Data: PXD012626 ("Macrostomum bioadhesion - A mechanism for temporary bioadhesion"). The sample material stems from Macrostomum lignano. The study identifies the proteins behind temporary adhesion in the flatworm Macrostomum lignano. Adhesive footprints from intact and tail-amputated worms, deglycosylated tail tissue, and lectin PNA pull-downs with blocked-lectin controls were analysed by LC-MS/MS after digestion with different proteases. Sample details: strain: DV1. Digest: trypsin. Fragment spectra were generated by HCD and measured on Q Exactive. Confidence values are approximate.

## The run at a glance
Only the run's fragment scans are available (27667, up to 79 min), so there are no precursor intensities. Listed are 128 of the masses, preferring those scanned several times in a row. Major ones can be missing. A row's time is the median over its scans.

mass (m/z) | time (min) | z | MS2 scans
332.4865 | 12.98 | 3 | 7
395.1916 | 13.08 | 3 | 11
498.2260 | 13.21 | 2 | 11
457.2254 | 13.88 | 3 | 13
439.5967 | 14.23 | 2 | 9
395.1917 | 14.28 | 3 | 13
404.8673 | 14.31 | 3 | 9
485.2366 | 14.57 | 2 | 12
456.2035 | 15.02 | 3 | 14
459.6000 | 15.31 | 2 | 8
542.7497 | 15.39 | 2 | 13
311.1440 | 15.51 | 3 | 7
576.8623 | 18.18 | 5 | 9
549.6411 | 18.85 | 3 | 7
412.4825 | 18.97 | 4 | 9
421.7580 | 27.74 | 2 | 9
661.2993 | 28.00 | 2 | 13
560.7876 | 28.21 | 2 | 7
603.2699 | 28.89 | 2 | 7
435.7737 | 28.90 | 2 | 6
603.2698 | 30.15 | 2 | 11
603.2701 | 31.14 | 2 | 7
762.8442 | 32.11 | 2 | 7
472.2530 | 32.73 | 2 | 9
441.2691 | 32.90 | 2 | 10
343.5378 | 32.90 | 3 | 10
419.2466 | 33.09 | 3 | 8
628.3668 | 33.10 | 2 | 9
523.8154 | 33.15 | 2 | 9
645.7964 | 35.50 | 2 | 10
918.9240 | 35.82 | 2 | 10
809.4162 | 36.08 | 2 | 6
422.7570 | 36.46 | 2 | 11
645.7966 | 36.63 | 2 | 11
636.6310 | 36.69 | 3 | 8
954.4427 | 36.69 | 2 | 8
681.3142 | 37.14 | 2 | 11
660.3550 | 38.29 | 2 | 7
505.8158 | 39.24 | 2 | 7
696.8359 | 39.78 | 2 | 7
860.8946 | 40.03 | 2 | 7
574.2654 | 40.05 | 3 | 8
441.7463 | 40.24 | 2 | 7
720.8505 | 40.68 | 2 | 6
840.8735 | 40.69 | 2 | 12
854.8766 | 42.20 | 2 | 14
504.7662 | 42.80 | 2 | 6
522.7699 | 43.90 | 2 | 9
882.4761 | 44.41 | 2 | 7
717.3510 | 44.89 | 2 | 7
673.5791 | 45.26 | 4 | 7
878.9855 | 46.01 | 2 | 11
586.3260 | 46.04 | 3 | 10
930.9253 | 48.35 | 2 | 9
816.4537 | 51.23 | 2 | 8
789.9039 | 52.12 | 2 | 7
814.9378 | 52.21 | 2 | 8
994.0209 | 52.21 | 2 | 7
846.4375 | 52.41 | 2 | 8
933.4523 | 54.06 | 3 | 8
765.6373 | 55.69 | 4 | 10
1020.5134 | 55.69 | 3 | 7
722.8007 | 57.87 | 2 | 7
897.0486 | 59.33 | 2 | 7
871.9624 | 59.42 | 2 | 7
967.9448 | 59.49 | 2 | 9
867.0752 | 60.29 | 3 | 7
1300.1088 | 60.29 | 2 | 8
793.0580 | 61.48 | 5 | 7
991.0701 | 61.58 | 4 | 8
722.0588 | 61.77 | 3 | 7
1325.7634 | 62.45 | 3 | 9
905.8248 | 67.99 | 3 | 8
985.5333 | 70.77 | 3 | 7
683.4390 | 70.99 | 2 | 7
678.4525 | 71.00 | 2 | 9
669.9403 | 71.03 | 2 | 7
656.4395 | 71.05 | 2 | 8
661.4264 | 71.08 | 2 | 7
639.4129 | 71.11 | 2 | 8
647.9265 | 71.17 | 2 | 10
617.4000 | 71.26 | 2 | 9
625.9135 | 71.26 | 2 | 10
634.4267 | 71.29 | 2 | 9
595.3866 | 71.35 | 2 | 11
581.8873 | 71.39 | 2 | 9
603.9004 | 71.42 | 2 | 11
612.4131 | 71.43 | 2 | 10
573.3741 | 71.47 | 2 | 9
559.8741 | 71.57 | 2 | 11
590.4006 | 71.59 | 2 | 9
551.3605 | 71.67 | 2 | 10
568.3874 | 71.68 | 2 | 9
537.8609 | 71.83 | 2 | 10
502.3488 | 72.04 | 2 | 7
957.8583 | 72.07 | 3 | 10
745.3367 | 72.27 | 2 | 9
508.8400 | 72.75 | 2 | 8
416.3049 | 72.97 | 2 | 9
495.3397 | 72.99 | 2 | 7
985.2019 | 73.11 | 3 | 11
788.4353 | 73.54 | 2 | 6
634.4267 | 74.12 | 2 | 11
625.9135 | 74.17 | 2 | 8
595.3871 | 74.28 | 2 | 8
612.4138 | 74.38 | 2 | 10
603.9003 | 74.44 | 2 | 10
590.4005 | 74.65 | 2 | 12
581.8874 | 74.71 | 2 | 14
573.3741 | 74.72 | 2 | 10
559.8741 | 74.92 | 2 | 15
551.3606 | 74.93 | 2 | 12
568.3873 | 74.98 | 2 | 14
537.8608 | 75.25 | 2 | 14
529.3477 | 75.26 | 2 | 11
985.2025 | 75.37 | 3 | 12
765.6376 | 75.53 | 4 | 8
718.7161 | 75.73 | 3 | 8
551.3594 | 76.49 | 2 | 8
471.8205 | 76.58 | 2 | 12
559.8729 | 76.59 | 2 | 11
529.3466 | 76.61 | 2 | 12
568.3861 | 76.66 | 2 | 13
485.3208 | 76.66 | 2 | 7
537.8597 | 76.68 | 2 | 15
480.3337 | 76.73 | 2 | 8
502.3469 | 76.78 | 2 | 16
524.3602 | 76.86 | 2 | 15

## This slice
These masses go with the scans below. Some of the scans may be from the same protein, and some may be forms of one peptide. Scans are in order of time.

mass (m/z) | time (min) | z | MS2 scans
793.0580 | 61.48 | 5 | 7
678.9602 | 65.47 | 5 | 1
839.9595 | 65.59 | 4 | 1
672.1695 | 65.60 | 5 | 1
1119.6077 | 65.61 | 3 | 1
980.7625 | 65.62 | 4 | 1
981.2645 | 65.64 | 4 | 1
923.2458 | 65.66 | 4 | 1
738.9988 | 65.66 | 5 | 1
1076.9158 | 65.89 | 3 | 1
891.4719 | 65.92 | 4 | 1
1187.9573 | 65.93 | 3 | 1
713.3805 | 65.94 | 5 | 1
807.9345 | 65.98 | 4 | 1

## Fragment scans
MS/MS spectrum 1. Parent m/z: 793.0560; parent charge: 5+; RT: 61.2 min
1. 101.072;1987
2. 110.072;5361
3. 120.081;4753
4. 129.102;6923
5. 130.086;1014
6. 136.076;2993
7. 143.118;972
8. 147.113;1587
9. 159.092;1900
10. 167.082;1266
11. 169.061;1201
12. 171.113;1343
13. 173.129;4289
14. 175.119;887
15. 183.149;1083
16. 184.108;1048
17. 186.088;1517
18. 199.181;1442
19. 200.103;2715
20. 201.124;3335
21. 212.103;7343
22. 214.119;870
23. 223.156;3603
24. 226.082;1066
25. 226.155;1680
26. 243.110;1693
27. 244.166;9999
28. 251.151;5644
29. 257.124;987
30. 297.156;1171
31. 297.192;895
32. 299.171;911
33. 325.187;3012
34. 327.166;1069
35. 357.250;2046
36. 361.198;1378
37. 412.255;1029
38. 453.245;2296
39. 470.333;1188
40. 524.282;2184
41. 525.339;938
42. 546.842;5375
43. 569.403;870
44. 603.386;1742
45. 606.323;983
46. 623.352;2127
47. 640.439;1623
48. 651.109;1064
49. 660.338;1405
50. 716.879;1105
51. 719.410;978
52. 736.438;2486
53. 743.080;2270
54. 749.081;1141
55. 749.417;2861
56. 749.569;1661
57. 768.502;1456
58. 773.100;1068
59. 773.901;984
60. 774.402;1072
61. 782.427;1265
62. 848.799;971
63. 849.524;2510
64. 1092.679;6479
Matched peaks: immonium Q 101.072; immonium H 110.072; y1-18 129.102; y1-17 130.086; y1 147.113; internal GGV 214.119; a2 223.156; y2-18 226.155; internal QGG 243.110; y2 244.166; b2 251.151; internal AQG 257.124; internal VAQ 299.171; internal LPN 325.187; y3 357.250; b3-18 361.198; internal IQAV 412.255; internal PNIQ 453.245; y4 470.333; internal PNIQA 524.282; y10^2 546.842; y5 569.403; y11^2 603.386; internal PNIQAV 623.352; y6 640.439; b11^2 660.338; b12^2 716.879; b20^3 749.081; b20^3 iso1 749.417; y7 768.502; b13^2 773.901; b13^2 iso1 774.402; y10 1092.679
Likeliest peptide: HLQLAIRNDEELNKLLSGVTVAQGGVLPNIQAVLLPK 0.90
Source protein: a variant or close relative of Histone H2A (BOX15_Mlig006486g1, A0A267EPL1)

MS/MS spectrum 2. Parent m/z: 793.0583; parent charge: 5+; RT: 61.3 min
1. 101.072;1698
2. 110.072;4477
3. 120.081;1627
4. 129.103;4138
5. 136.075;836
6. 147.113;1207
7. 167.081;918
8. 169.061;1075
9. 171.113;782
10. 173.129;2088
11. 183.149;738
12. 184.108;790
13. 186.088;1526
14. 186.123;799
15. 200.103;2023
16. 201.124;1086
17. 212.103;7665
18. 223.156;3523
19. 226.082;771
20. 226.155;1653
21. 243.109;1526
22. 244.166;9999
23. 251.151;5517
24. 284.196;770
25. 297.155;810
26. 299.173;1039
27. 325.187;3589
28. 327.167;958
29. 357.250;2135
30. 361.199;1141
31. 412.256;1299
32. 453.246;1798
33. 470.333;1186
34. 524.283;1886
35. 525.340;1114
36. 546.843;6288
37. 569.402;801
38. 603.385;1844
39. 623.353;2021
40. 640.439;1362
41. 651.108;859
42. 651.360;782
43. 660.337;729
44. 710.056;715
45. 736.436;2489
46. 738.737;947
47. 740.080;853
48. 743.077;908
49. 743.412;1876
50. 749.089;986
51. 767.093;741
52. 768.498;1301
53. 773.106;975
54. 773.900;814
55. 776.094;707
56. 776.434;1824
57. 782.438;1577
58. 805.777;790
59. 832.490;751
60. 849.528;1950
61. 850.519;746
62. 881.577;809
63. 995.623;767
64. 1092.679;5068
The same precursor as scan 1 and at about the same time. Recurring here: scan 1's y3, y4, y5, y6, y7, y10, y10^2 and y11^2.
Matched peaks: immonium Q 101.072; immonium H 110.072; y1-18 129.103; y1 147.113; internal VA 171.113; internal LS-28 173.129; internal PN-28 184.108; internal QG 186.088; internal AQ 200.103; internal LS 201.124; internal PN 212.103; a2 223.156; y2-18 226.155; internal QGG 243.109; y2 244.166; b2 251.151; internal AVL 284.196; internal VAQ 299.173; internal LPN 325.187; y3 357.250; b3-18 361.199; internal IQAV 412.256; internal PNIQ 453.246; y4 470.333; internal PNIQA 524.283; y10^2 546.843; y5 569.402; y11^2 603.385; internal PNIQAV 623.353; y6 640.439; b11^2 660.337; b20^3 749.089; y7 768.498; b13^2 773.900; b22^3 805.777; y8 881.577; y9 995.623; y10 1092.679
Likeliest peptide: HLQLAIRNDEELNKLLSGVTVAQGGVLPNIQAVLLPK 0.70; alternatively HLQLAVRNDEELNKLLSGVTIAQGGVLPNIQAVLLPK 0.20
More than one peptide fits the precursor and some of the fragments.
Source protein: a variant or close relative of Histone H2A (BOX15_Mlig006486g1, A0A267EPL1), if the peptide is right

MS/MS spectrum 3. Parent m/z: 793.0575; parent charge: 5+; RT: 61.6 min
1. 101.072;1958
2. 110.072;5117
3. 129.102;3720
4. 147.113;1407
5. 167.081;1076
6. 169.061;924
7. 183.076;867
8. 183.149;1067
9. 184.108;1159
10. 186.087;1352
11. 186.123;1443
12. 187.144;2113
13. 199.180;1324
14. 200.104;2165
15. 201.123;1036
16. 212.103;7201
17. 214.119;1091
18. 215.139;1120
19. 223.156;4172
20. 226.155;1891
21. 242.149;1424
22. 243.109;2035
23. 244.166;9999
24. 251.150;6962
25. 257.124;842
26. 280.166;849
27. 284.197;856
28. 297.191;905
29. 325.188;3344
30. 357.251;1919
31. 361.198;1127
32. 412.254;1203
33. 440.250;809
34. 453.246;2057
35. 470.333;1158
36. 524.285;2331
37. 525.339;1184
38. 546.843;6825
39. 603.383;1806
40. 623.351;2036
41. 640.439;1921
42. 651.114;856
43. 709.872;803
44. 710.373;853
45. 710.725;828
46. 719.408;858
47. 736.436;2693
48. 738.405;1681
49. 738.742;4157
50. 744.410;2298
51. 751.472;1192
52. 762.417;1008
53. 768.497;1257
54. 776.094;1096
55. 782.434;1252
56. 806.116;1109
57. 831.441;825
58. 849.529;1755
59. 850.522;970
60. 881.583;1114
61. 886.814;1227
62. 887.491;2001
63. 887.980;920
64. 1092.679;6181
Matched peaks: immonium Q 101.072; immonium H 110.072; y1-18 129.102; y1 147.113; internal PN-28 184.108; internal QG 186.087; internal TI-28 187.144; internal AQ 200.104; internal LS 201.123; internal PN 212.103; internal GGV 214.119; internal TI 215.139; a2 223.156; y2-18 226.155; internal LQ 242.149; internal QGG 243.109; y2 244.166; b2 251.150; internal AQG 257.124; internal LAV 284.197; internal LPN 325.188; y3 357.251; b3-18 361.198; internal QLAV 412.254; internal PNIQ 453.246; y4 470.333; b9^2 524.285; y10^2 546.843; y11^2 603.383; internal PNIQAV 623.351; y6 640.439; b12^2 709.872; b12^2 iso1 710.373; b19^3 710.725; b20^3 744.410; y7-17 751.472; y7 768.497; y8 881.583; b15^2 887.491; y10 1092.679
Likeliest peptide: HLQLAVRNDEELNKLLSGVTIAQGGVLPNIQAVLLPK 0.90
Source protein: a variant or close relative of Histone H2A (BOX15_Mlig006486g1, A0A267EPL1)

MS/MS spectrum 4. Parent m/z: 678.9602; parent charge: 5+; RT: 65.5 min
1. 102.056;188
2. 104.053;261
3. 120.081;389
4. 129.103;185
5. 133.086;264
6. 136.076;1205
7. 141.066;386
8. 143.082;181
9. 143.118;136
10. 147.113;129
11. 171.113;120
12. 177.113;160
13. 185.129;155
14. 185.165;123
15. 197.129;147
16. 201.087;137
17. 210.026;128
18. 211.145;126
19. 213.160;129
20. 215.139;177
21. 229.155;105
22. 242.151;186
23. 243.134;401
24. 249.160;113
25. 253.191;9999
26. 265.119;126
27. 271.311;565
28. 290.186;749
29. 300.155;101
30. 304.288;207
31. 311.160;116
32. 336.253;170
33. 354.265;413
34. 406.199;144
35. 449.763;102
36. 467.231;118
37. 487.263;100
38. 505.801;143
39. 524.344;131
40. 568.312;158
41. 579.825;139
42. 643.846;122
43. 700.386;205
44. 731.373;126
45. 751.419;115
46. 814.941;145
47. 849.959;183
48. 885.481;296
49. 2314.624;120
Matched peaks: immonium E 102.056; immonium M 104.053; a2 129.103; immonium Y 136.076; y1 147.113; y9^2 487.263; b7 568.312; y12^2 643.846; y13^2 700.386; b8 731.373; y16^2 849.959; y17^2 885.481
Likeliest peptide: VGAGSPVYMAAVLEYLAAEVLELAGNAARDNKK 0.90
Source protein: a variant or close relative of Histone H2A (BOX15_Mlig006486g1, A0A267EPL1)

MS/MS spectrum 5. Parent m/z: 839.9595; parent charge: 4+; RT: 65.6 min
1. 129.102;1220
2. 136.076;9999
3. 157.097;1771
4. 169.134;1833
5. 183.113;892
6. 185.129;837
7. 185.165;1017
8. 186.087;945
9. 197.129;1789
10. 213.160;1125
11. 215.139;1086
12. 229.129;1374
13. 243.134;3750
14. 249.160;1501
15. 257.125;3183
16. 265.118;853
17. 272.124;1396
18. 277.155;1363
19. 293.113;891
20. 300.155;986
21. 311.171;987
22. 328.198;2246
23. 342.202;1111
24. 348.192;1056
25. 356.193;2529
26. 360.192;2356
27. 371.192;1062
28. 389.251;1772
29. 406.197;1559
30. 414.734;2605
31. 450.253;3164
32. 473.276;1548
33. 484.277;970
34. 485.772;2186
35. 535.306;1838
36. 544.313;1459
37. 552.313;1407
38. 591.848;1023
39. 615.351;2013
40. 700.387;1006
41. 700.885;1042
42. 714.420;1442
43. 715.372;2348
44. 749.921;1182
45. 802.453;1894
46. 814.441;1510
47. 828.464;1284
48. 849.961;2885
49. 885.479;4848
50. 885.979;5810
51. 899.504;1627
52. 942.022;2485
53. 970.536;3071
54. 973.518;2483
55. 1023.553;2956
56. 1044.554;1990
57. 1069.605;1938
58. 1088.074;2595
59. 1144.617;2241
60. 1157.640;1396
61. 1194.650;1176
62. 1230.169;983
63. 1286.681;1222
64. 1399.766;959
Matched peaks: a2 129.102; immonium Y 136.076; b2 157.097; internal PV-28 169.134; internal LA 185.129; internal VL-28 185.165; internal NA 186.087; internal PV 197.129; internal VL 213.160; internal LE-28 215.139; internal LE 243.134; internal YL-28 249.160; internal NAA 257.125; internal EY-28 265.118; internal AAE 272.124; internal YL 277.155; internal EY 293.113; internal AEV 300.155; a5 328.198; internal VLE 342.202; internal YLA 348.192; b5 356.193; internal PVY 360.192; internal AAEV 371.192; y3 389.251; internal LEY 406.197; internal PVYL 473.276; internal PVYLA 544.313; b7 552.313; internal PVYLAA 615.351; y13^2 700.387; y13^2 iso1 700.885; b8 715.372; y14^2 749.921; y7 802.453; y15^2 814.441; b9 828.464; y16^2 849.961; y17^2 885.479; y17^2 iso1 885.979; b10 899.504; y18^2 942.022; b11 970.536; y9 973.518; y19^2 1023.553; y10 1044.554; b12 1069.605; y20^2 1088.074; y21^2 1144.617; y11 1157.640; y12 1286.681; y13 1399.766
Likeliest peptide: VGAGAPVYLAAVLEYLAAEVLELAGNAARDNKK 0.99
Source protein: Histone H2A (BOX15_Mlig006486g1, A0A267EPL1)

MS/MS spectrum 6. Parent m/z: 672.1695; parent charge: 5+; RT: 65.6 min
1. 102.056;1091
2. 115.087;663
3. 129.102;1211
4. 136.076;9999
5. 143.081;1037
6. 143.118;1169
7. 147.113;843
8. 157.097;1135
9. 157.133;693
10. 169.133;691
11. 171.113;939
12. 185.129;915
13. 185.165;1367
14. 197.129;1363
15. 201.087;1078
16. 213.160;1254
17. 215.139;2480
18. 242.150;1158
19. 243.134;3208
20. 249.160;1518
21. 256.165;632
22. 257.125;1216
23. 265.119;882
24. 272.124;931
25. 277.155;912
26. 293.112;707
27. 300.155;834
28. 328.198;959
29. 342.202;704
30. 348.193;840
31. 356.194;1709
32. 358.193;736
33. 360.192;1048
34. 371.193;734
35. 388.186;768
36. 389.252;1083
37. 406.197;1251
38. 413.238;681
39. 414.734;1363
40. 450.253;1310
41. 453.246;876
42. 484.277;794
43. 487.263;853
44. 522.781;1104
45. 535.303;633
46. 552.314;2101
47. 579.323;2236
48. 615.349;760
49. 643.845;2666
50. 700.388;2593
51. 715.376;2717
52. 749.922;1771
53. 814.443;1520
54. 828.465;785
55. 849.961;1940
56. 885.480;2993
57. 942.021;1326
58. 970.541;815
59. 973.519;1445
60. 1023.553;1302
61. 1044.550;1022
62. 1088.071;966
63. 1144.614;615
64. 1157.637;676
The same neutral mass as scan 5, in a different charge state and at about the same time. Recurring here: scan 5's y14^2, y15^2, y16^2, y17^2, y18^2, y19^2, y20^2 and y21^2.
Matched peaks: immonium E 102.056; internal AA-28 115.087; a2 129.102; immonium Y 136.076; internal AA 143.081; internal AV-28 143.118; y1 147.113; b2 157.097; internal LA-28 157.133; internal PV-28 169.133; internal AV 171.113; internal LA 185.129; internal VL-28 185.165; internal PV 197.129; internal AE 201.087; internal VL 213.160; internal LE-28 215.139; internal AAV 242.150; internal LE 243.134; internal YL-28 249.160; internal LAA 256.165; internal NAA 257.125; internal EY-28 265.119; internal AAE 272.124; internal YL 277.155; internal EY 293.112; internal AEV 300.155; a5 328.198; internal VLE 342.202; internal YLA 348.193; b5 356.194; internal PVY 360.192; internal AAEV 371.193; internal LEY-18 388.186; y3 389.252; internal LEY 406.197; internal AVLE 413.238; b6 453.246; y9^2 487.263; y10^2 522.781; b7 552.314; y11^2 579.323; internal PVYLAA 615.349; y12^2 643.845; y13^2 700.388; b8 715.376; y14^2 749.922; y15^2 814.443; b9 828.465; y16^2 849.961; y17^2 885.480; y18^2 942.021; b11 970.541; y9 973.519; y19^2 1023.553; y10 1044.550; y20^2 1088.071; y21^2 1144.614; y11 1157.637
Likeliest peptide: VGAGAPVYLAAVLEYLAAEVLELAGNAARDNKK 0.99
Source protein: Histone H2A (BOX15_Mlig006486g1, A0A267EPL1)

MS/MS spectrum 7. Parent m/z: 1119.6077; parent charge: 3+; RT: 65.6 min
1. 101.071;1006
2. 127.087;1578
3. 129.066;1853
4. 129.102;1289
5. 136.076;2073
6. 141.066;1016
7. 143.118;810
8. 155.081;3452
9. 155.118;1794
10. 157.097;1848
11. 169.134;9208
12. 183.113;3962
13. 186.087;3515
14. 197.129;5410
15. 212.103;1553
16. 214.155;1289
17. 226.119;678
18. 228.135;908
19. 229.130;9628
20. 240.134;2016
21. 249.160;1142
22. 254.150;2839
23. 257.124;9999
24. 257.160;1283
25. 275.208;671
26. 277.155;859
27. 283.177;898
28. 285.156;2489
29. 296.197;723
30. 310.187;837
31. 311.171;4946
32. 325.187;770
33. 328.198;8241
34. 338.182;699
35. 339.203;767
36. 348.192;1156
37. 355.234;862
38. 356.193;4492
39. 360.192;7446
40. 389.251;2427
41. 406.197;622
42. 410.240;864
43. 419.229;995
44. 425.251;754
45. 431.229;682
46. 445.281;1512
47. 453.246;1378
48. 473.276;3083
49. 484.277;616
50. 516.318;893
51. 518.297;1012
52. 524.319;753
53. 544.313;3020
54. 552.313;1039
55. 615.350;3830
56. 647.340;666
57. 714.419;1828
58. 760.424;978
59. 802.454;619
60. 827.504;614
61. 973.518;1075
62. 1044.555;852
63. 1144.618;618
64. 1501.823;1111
The same neutral mass as scan 5, at another charge and at about the same time. Shared peaks include scan 5's b2, b5, b7, y3, y7, y9, y10 and y21^2.
Matched peaks: a2 129.102; immonium Y 136.076; b2 157.097; b3 228.135; a4 257.160; y2 275.208; b4 285.156; a5 328.198; b5-18 338.182; b5 356.193; y3 389.251; a6 425.251; b6 453.246; a7 524.319; b7 552.313; y7 802.454; y9 973.518; y10 1044.555; y21^2 1144.618
Likeliest peptide: VGAGAPVYLAAVLEYLAAEVLELAGNAARDNKK 0.90
Source protein: Histone H2A (BOX15_Mlig006486g1, A0A267EPL1)

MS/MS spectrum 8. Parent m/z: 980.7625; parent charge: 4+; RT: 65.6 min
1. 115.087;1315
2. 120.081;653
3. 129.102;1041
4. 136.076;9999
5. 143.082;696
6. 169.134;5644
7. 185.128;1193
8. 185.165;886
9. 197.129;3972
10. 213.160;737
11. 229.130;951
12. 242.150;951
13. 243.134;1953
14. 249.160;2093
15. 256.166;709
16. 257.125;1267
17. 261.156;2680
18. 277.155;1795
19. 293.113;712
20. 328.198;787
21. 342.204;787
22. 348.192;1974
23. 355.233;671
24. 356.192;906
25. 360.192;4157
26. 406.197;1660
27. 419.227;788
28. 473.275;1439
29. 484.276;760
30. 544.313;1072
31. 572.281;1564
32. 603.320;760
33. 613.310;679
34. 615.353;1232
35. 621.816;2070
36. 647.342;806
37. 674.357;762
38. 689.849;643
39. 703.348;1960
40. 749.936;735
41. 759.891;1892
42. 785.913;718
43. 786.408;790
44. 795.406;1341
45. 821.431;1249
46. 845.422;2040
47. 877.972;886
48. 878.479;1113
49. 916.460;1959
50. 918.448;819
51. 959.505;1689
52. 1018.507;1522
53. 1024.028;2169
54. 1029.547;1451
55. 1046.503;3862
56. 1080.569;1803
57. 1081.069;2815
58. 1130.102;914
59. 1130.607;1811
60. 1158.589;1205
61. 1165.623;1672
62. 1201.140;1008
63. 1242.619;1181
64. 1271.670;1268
Matched peaks: internal AA-28 115.087; y1-18 129.102; immonium Y 136.076; internal AA 143.082; internal PV-28 169.134; internal LA 185.128; internal VL-28 185.165; internal PV 197.129; internal VL 213.160; internal AAV 242.150; internal LE 243.134; internal YL-28 249.160; internal LAA 256.166; internal NAA 257.125; y2 261.156; internal YL 277.155; internal EY 293.113; internal VLE 342.204; internal YLA 348.192; internal LAAV 355.233; internal LAGN 356.192; internal PVY 360.192; internal LEY 406.197; internal YLAA 419.227; internal PVYL 473.275; internal PVYLA 544.313; b12^2 572.281; y5 603.320; internal PVYLAA 615.353; b13^2 621.816; y6 674.357; b14^2 703.348; b15^2 759.891; y15^2 785.913; b16-18^2 786.408; b16^2 795.406; y16^2 821.431; y8 845.422; y17^2 877.972; y17^2 iso1 878.479; y9 916.460; b9 918.448; y18^2 959.505; a11 1018.507; y19^2 1024.028; y10 1029.547; b11 1046.503; y20^2 1080.569; y20^2 iso1 1081.069; y21^2 1130.102; y21^2 iso1 1130.607; y11 1158.589; y22^2 1165.623; y23^2 1201.140; b13 1242.619; y12 1271.670
Likeliest peptide: GNYAERVGAGAPVYLAAVLEYLAAEVLELAGNAARDNK as its M+1 isotope 0.99
Source protein: Histone H2A (BOX15_Mlig006486g1, A0A267EPL1)

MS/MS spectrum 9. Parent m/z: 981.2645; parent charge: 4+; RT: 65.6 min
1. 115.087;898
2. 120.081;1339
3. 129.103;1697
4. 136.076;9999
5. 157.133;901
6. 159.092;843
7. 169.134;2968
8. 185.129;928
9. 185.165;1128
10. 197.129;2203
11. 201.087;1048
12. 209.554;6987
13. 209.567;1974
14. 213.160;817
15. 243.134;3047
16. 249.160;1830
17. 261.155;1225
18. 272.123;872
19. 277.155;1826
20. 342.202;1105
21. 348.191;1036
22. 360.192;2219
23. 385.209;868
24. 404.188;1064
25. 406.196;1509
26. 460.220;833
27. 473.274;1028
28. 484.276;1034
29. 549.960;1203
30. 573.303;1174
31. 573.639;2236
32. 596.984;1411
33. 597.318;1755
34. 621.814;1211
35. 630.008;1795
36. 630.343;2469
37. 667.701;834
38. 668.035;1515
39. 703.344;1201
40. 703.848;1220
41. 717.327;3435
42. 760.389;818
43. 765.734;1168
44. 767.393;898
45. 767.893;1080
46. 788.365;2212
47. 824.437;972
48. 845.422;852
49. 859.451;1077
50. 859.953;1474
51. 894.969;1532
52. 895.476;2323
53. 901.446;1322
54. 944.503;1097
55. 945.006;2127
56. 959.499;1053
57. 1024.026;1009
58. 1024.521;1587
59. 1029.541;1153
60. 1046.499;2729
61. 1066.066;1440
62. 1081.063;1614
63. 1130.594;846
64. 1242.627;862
Matched peaks: y1-18 129.103; immonium Y 136.076; y2 261.155; internal AAE 272.123; internal VLE 342.202; internal YLA 348.191; internal PVY 360.192; internal LAAE 385.209; internal LEY 406.196; internal PVYL 473.274; b13^2 621.814; b14^2 703.344; b14^2 iso1 703.848; y8 845.422; y18^2 959.499; y19^2 1024.026; y19^2 iso1 1024.521; y10 1029.541; b11 1046.499; b22-18^2 1130.594; b13 1242.627
Likeliest peptide: GNYAERVGAGAPVYLAAVLEYLAAEVLELAGNAARDNK as its M+3 isotope 0.60
Source protein: Histone H2A (BOX15_Mlig006486g1, A0A267EPL1), if the peptide is right

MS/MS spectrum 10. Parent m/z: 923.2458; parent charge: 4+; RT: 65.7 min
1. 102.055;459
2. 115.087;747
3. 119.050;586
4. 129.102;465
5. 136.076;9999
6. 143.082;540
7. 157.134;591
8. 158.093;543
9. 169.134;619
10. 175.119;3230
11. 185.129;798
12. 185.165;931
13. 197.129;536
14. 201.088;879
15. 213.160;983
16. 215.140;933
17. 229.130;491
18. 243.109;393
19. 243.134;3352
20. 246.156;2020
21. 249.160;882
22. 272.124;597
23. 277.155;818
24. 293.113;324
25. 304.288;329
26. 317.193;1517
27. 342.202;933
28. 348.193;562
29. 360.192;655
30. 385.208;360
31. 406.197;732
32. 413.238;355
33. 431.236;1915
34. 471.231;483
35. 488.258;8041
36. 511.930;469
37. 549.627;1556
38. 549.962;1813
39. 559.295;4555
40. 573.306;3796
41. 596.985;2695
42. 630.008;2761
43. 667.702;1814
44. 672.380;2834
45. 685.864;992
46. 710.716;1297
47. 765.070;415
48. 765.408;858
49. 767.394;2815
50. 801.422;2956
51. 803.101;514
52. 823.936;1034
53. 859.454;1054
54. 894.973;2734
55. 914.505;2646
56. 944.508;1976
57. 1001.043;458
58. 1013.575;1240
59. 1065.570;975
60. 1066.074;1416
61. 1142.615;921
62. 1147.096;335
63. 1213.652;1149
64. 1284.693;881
Matched peaks: immonium E 102.055; internal AA-28 115.087; immonium Y 136.076; internal AA 143.082; internal LA-28 157.134; y1-17 158.093; internal PV-28 169.134; y1 175.119; internal LA 185.129; internal VL-28 185.165; internal PV 197.129; internal AE 201.088; internal VL 213.160; internal LE-28 215.140; y2-17 229.130; internal AGN 243.109; internal LE 243.134; y2 246.156; internal YL-28 249.160; internal AAE 272.124; internal YL 277.155; internal EY 293.113; y3 317.193; internal VLE 342.202; internal YLA 348.193; internal PVY 360.192; internal LAAE 385.208; internal LEY 406.197; internal AVLE 413.238; y4 431.236; y5-17 471.231; y5 488.258; b15^3 511.930; b16^3 549.627; b16^3 iso1 549.962; y6 559.295; b17^3 573.306; b18^3 596.985; b19^3 630.008; b20^3 667.702; y7 672.380; b14^2 685.864; b21^3 710.716; b22^3 765.070; b22^3 iso1 765.408; b15^2 767.394; y8 801.422; b16^2 823.936; b17^2 859.454; b18^2 894.973; y9 914.505; b19^2 944.508; b20^2 1001.043; y10 1013.575; b21^2 1065.570; b21^2 iso1 1066.074; y11 1142.615; b22^2 1147.096; y12 1213.652; y13 1284.693
Likeliest peptide: KGNYAERVGAGAPVYLAAVLEYLAAEVLELAGNAAR 0.99
Source protein: Histone H2A (BOX15_Mlig006486g1, A0A267EPL1)

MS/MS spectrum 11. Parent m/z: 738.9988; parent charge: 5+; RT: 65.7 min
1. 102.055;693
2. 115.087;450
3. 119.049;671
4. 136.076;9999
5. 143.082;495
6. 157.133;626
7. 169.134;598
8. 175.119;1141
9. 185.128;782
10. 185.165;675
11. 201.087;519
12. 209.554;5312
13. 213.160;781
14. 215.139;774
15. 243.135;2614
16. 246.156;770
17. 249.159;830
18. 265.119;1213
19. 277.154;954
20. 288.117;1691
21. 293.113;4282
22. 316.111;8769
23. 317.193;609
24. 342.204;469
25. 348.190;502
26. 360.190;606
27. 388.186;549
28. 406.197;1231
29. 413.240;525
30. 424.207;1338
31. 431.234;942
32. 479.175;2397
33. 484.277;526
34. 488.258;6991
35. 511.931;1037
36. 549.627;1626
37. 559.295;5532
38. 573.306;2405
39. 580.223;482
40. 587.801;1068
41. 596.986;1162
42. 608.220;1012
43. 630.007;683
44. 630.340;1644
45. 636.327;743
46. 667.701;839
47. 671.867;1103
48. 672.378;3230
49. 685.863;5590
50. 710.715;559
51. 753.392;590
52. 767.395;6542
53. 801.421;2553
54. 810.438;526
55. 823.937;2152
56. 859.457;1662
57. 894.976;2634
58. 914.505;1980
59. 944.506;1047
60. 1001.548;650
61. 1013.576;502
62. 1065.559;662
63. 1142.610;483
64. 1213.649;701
Matched peaks: immonium E 102.055; internal AA-28 115.087; immonium Y 136.076; internal AA 143.082; internal LA-28 157.133; y1 175.119; internal LA 185.128; internal VL-28 185.165; internal AE 201.087; internal VL 213.160; internal LE-28 215.139; internal LE 243.135; y2 246.156; internal YL-28 249.159; internal EY-28 265.119; internal YL 277.154; internal EY 293.113; y3 317.193; internal VLE 342.204; internal YLA 348.190; internal PVY 360.190; internal LEY-18 388.186; internal LEY 406.197; internal AVLE 413.240; y4 431.234; y5 488.258; b15^3 511.931; b16^3 549.627; y6 559.295; b17^3 573.306; b12^2 587.801; b18^3 596.986; b19^3 630.007; b19^3 iso1 630.340; b13^2 636.327; b20^3 667.701; y7 672.378; b14^2 685.863; b21^3 710.715; b15^2 767.395; y8 801.421; b16^2 823.937; b17^2 859.457; b18^2 894.976; y9 914.505; b19^2 944.506; y10 1013.576; y11 1142.610; y12 1213.649
Likeliest peptide: KGNYAERVGAGAPVYLAAVLEYLAAEVLELAGNAAR as its M+1 isotope 0.99
Source protein: Histone H2A (BOX15_Mlig006486g1, A0A267EPL1)

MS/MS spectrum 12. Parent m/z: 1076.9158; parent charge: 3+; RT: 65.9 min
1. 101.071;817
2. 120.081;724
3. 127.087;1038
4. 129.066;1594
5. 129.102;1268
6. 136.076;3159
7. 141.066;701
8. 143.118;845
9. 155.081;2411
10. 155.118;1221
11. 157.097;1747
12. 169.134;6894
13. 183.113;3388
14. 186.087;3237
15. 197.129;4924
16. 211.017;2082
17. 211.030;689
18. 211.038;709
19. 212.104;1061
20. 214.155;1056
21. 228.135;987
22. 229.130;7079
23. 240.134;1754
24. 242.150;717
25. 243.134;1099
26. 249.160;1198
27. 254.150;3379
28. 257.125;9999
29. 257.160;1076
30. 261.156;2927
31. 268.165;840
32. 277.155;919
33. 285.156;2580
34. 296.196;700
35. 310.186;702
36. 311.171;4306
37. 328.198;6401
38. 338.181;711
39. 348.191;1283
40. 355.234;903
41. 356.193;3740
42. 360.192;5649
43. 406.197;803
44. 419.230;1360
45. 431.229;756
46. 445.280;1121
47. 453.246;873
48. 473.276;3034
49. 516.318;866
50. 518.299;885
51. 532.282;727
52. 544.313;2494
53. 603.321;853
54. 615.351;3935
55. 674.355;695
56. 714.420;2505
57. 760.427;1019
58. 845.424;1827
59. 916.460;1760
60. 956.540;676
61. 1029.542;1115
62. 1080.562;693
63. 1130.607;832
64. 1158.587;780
Relative to scan 7, the neutral mass is about 128.08 Da lighter. Recurring here: that scan's b2, b3, b4, b5 and b6. Shifted by that mass, divided by the ion's charge: scan 7's y9 to 845.424 (y8 here), y10 to 916.460 (y9 here), y21^2 to 1080.562 (y20^2 here).
Matched peaks: a2 129.102; immonium Y 136.076; b2 157.097; internal GAG 186.087; b3 228.135; internal AAV 242.150; internal NAA 257.125; a4 257.160; y2 261.156; internal APV 268.165; b4 285.156; a5 328.198; b5-18 338.181; internal YLA 348.191; internal LAAV 355.234; b5 356.193; internal PVY 360.192; internal LEY 406.197; internal YLAA 419.230; internal APVY 431.229; b6 453.246; internal PVYL 473.276; y4 532.282; internal PVYLA 544.313; y5 603.321; internal PVYLAA 615.351; y6 674.355; y8 845.424; y9 916.460; y10 1029.542; y20^2 1080.562; y11 1158.587
Likeliest peptide: VGAGAPVYLAAVLEYLAAEVLELAGNAARDNK 0.90
Source protein: Histone H2A (BOX15_Mlig006486g1, A0A267EPL1)

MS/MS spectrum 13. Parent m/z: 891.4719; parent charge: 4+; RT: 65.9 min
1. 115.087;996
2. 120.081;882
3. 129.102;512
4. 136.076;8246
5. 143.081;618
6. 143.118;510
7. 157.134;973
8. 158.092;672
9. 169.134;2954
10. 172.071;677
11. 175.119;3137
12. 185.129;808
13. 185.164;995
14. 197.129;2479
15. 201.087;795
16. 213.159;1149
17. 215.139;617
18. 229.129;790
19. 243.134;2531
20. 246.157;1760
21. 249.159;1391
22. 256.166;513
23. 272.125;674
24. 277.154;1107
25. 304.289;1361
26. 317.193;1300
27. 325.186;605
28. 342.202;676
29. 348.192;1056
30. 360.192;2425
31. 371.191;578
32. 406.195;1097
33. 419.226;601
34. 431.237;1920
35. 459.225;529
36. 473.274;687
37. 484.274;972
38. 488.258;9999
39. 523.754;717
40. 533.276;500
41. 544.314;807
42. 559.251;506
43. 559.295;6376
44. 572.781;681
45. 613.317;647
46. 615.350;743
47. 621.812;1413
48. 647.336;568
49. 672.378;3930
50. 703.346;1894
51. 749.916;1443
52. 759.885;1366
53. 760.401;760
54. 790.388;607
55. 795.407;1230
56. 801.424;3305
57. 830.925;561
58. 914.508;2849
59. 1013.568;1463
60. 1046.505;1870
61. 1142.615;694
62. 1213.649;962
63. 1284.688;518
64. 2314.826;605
Matched peaks: internal AA-28 115.087; immonium Y 136.076; internal AA 143.081; internal LA-28 157.134; y1-17 158.092; internal PV-28 169.134; b2 172.071; y1 175.119; internal LA 185.129; internal VL-28 185.164; internal PV 197.129; internal AE 201.087; internal VL 213.159; internal LE-28 215.139; y2-17 229.129; internal LE 243.134; y2 246.157; internal YL-28 249.159; internal LAA 256.166; internal AAE 272.125; internal YL 277.154; y3 317.193; internal GAPV 325.186; internal VLE 342.202; internal YLA 348.192; internal PVY 360.192; internal AAEV 371.191; internal LEY 406.195; internal YLAA 419.226; y4 431.237; internal PVYL 473.274; y5 488.258; b11^2 523.754; internal PVYLA 544.314; y6 559.295; internal PVYLAA 615.350; b13^2 621.812; y7 672.378; b14^2 703.346; b15^2 759.885; b7 790.388; b16^2 795.407; y8 801.424; b17^2 830.925; y9 914.508; y10 1013.568; b11 1046.505; y11 1142.615; y12 1213.649; y13 1284.688
Likeliest peptide: GNYAERVGAGAPVYLAAVLEYLAAEVLELAGNAAR as its M+1 isotope 0.99
Source protein: Histone H2A (BOX15_Mlig006486g1, A0A267EPL1)

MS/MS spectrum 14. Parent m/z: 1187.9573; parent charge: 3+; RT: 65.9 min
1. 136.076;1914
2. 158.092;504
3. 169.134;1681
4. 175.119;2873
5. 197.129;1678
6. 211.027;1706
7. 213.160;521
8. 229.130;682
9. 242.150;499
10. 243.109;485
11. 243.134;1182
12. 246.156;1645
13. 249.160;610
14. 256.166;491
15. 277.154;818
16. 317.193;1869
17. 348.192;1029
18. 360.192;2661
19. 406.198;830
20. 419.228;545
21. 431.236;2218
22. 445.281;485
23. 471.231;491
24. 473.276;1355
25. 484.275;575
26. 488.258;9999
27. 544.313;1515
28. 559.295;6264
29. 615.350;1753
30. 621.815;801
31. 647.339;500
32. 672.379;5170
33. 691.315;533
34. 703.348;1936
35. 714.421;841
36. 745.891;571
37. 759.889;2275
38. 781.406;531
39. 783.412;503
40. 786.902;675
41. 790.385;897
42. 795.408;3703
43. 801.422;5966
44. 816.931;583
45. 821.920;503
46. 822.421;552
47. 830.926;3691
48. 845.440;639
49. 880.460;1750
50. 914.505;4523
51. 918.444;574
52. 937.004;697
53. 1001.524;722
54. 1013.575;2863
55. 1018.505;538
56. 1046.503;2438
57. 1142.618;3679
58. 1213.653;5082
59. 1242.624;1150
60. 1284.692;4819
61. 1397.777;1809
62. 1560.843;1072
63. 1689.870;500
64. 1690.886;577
Against scan 10, this peptide measures about 128.10 Da lighter. Shared peaks include that scan's y6, y7, y8, y9, y10, y11, y12 and y13. Shifted by that mass, divided by the ion's charge: scan 10's b14^2 to 621.815 (b13^2 here), b15^2 to 703.348 (b14^2 here), b16^2 to 759.889 (b15^2 here), b17^2 to 795.408 (b16^2 here), b18^2 to 830.926 (b17^2 here).
Matched peaks: immonium Y 136.076; y1-17 158.092; internal PV-28 169.134; y1 175.119; internal PV 197.129; internal VL 213.160; y2-17 229.130; internal AAV 242.150; internal AGN 243.109; internal LE 243.134; y2 246.156; internal YL-28 249.160; internal LAA 256.166; internal YL 277.154; y3 317.193; internal YLA 348.192; internal PVY 360.192; internal LEY 406.198; internal YLAA 419.228; y4 431.236; y5-17 471.231; internal PVYL 473.276; y5 488.258; internal PVYLA 544.313; y6 559.295; internal PVYLAA 615.350; b13^2 621.815; y7 672.379; b6 691.315; b14^2 703.348; b15^2 759.889; y8-18 783.412; b16-17^2 786.902; b7 790.385; b16^2 795.408; y8 801.422; b17-18^2 821.920; b17-17^2 822.421; b17^2 830.926; y16^2 845.440; b18^2 880.460; y9 914.505; b9 918.444; b19^2 937.004; b20^2 1001.524; y10 1013.575; a11 1018.505; b11 1046.503; y11 1142.618; y12 1213.653; b13 1242.624; y13 1284.692; y14 1397.777; y15 1560.843; y16 1689.870; y16 iso1 1690.886
Likeliest peptide: GNYAERVGAGAPVYLAAVLEYLAAEVLELAGNAAR 0.99
Source protein: Histone H2A (BOX15_Mlig006486g1, A0A267EPL1)

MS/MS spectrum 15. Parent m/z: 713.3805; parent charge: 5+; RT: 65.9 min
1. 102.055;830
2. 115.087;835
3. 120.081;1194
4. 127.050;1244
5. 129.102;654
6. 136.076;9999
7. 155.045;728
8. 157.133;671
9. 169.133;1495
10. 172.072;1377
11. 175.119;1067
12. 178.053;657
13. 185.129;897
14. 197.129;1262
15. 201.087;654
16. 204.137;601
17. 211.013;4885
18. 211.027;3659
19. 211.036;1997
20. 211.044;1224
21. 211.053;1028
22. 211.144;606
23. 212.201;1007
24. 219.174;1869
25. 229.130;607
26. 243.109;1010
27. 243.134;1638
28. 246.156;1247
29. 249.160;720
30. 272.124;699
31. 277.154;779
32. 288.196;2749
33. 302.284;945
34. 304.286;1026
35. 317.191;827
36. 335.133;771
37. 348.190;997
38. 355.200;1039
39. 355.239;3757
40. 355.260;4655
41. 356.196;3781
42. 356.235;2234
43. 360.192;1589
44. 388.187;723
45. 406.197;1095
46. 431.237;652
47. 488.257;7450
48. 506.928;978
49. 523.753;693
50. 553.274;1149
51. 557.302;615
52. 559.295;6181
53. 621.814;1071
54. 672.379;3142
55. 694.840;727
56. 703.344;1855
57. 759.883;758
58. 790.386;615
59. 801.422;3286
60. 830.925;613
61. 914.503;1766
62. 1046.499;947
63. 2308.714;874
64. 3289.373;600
Matched peaks: immonium E 102.055; immonium Y 136.076; b2-17 155.045; internal LA-28 157.133; internal PV-28 169.133; b2 172.072; y1 175.119; internal LA 185.129; internal PV 197.129; internal AE 201.087; y2-17 229.130; internal AGN 243.109; internal LE 243.134; y2 246.156; internal YL-28 249.160; internal AAE 272.124; internal YL 277.154; y3 317.191; b3 335.133; internal YLA 348.190; internal PVY 360.192; internal LEY-18 388.187; internal LEY 406.197; y4 431.237; y5 488.257; b11^2 523.753; y6 559.295; b13^2 621.814; y7 672.379; b14-17^2 694.840; b14^2 703.344; b15^2 759.883; b7 790.386; y8 801.422; b17^2 830.925; y9 914.503; b11 1046.499
Likeliest peptide: GNYAERVGAGAPVYLAAVLEYLAAEVLELAGNAAR as its M+1 isotope 0.99
Source protein: Histone H2A (BOX15_Mlig006486g1, A0A267EPL1)

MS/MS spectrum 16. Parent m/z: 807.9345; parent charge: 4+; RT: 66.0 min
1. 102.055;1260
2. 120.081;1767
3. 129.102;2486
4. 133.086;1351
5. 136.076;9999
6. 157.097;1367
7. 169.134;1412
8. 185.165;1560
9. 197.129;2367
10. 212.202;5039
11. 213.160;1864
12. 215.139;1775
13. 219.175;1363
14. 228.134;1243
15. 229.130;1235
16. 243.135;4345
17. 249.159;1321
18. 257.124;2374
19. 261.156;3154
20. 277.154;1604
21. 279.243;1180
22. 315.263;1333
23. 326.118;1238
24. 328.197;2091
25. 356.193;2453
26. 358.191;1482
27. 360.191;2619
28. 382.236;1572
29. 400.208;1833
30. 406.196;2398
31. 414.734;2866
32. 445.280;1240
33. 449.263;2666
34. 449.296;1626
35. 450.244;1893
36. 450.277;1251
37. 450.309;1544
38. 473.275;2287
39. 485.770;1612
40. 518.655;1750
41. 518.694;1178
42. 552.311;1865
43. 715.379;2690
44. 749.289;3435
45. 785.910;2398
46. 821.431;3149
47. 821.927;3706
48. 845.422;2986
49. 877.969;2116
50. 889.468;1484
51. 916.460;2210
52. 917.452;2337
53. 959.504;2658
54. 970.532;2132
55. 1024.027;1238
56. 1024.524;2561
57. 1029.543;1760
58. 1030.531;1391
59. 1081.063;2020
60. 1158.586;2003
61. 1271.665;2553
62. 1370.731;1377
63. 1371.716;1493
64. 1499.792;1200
The same neutral mass as scan 12, at another charge and at about the same time. Shared peaks include that scan's b2, b3, b5, y2, y8, y9, y10 and y11.
Matched peaks: immonium E 102.055; a2 129.102; immonium Y 136.076; b2 157.097; b3 228.134; internal NAA 257.124; y2 261.156; a5 328.197; b5 356.193; internal PVY 360.191; internal LEY 406.196; internal PVYL 473.275; b7 552.311; b8 715.379; y15^2 785.910; y16^2 821.431; y16^2 iso1 821.927; y8 845.422; y17^2 877.969; y9 916.460; y18^2 959.504; b11 970.532; y19^2 1024.027; y19^2 iso1 1024.524; y10 1029.543; y11 1158.586; y12 1271.665; y13 1370.731; y14 1499.792
Likeliest peptide: VGAGAPVYLAAVLEYLAAEVLELAGNAARDNK 0.99
Source protein: Histone H2A (BOX15_Mlig006486g1, A0A267EPL1)

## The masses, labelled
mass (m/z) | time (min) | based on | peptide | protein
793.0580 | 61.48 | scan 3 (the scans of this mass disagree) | HLQLAVRNDEELNKLLSGVTIAQGGVLPNIQAVLLPK | a variant or close relative of Histone H2A (A0A267EPL1)
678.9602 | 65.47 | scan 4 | VGAGSPVYMAAVLEYLAAEVLELAGNAARDNKK | a variant or close relative of Histone H2A (A0A267EPL1)
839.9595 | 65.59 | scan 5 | VGAGAPVYLAAVLEYLAAEVLELAGNAARDNKK | Histone H2A (A0A267EPL1)
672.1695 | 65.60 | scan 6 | VGAGAPVYLAAVLEYLAAEVLELAGNAARDNKK | Histone H2A (A0A267EPL1)
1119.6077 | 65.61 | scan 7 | VGAGAPVYLAAVLEYLAAEVLELAGNAARDNKK | Histone H2A (A0A267EPL1)
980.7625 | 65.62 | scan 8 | GNYAERVGAGAPVYLAAVLEYLAAEVLELAGNAARDNK as its M+1 isotope | Histone H2A (A0A267EPL1)
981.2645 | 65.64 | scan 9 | GNYAERVGAGAPVYLAAVLEYLAAEVLELAGNAARDNK as its M+3 isotope (uncertain) | Histone H2A (A0A267EPL1), if the peptide is right
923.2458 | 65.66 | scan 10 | KGNYAERVGAGAPVYLAAVLEYLAAEVLELAGNAAR | Histone H2A (A0A267EPL1)
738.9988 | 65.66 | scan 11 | KGNYAERVGAGAPVYLAAVLEYLAAEVLELAGNAAR as its M+1 isotope | Histone H2A (A0A267EPL1)
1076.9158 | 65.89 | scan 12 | VGAGAPVYLAAVLEYLAAEVLELAGNAARDNK | Histone H2A (A0A267EPL1)
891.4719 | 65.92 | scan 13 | GNYAERVGAGAPVYLAAVLEYLAAEVLELAGNAAR as its M+1 isotope | Histone H2A (A0A267EPL1)
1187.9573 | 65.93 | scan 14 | GNYAERVGAGAPVYLAAVLEYLAAEVLELAGNAAR | Histone H2A (A0A267EPL1)
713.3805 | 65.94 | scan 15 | GNYAERVGAGAPVYLAAVLEYLAAEVLELAGNAAR as its M+1 isotope | Histone H2A (A0A267EPL1)
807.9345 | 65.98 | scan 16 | VGAGAPVYLAAVLEYLAAEVLELAGNAARDNK | Histone H2A (A0A267EPL1)

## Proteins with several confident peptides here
- Scans 1, 3, 4, 5, 6, 7, 8, 10, 11, 12, 13, 14, 15 and 16: 8 peptides of Histone H2A (BOX15_Mlig006486g1, A0A267EPL1) or of its close relatives. Scans 2 and 9 may belong here too.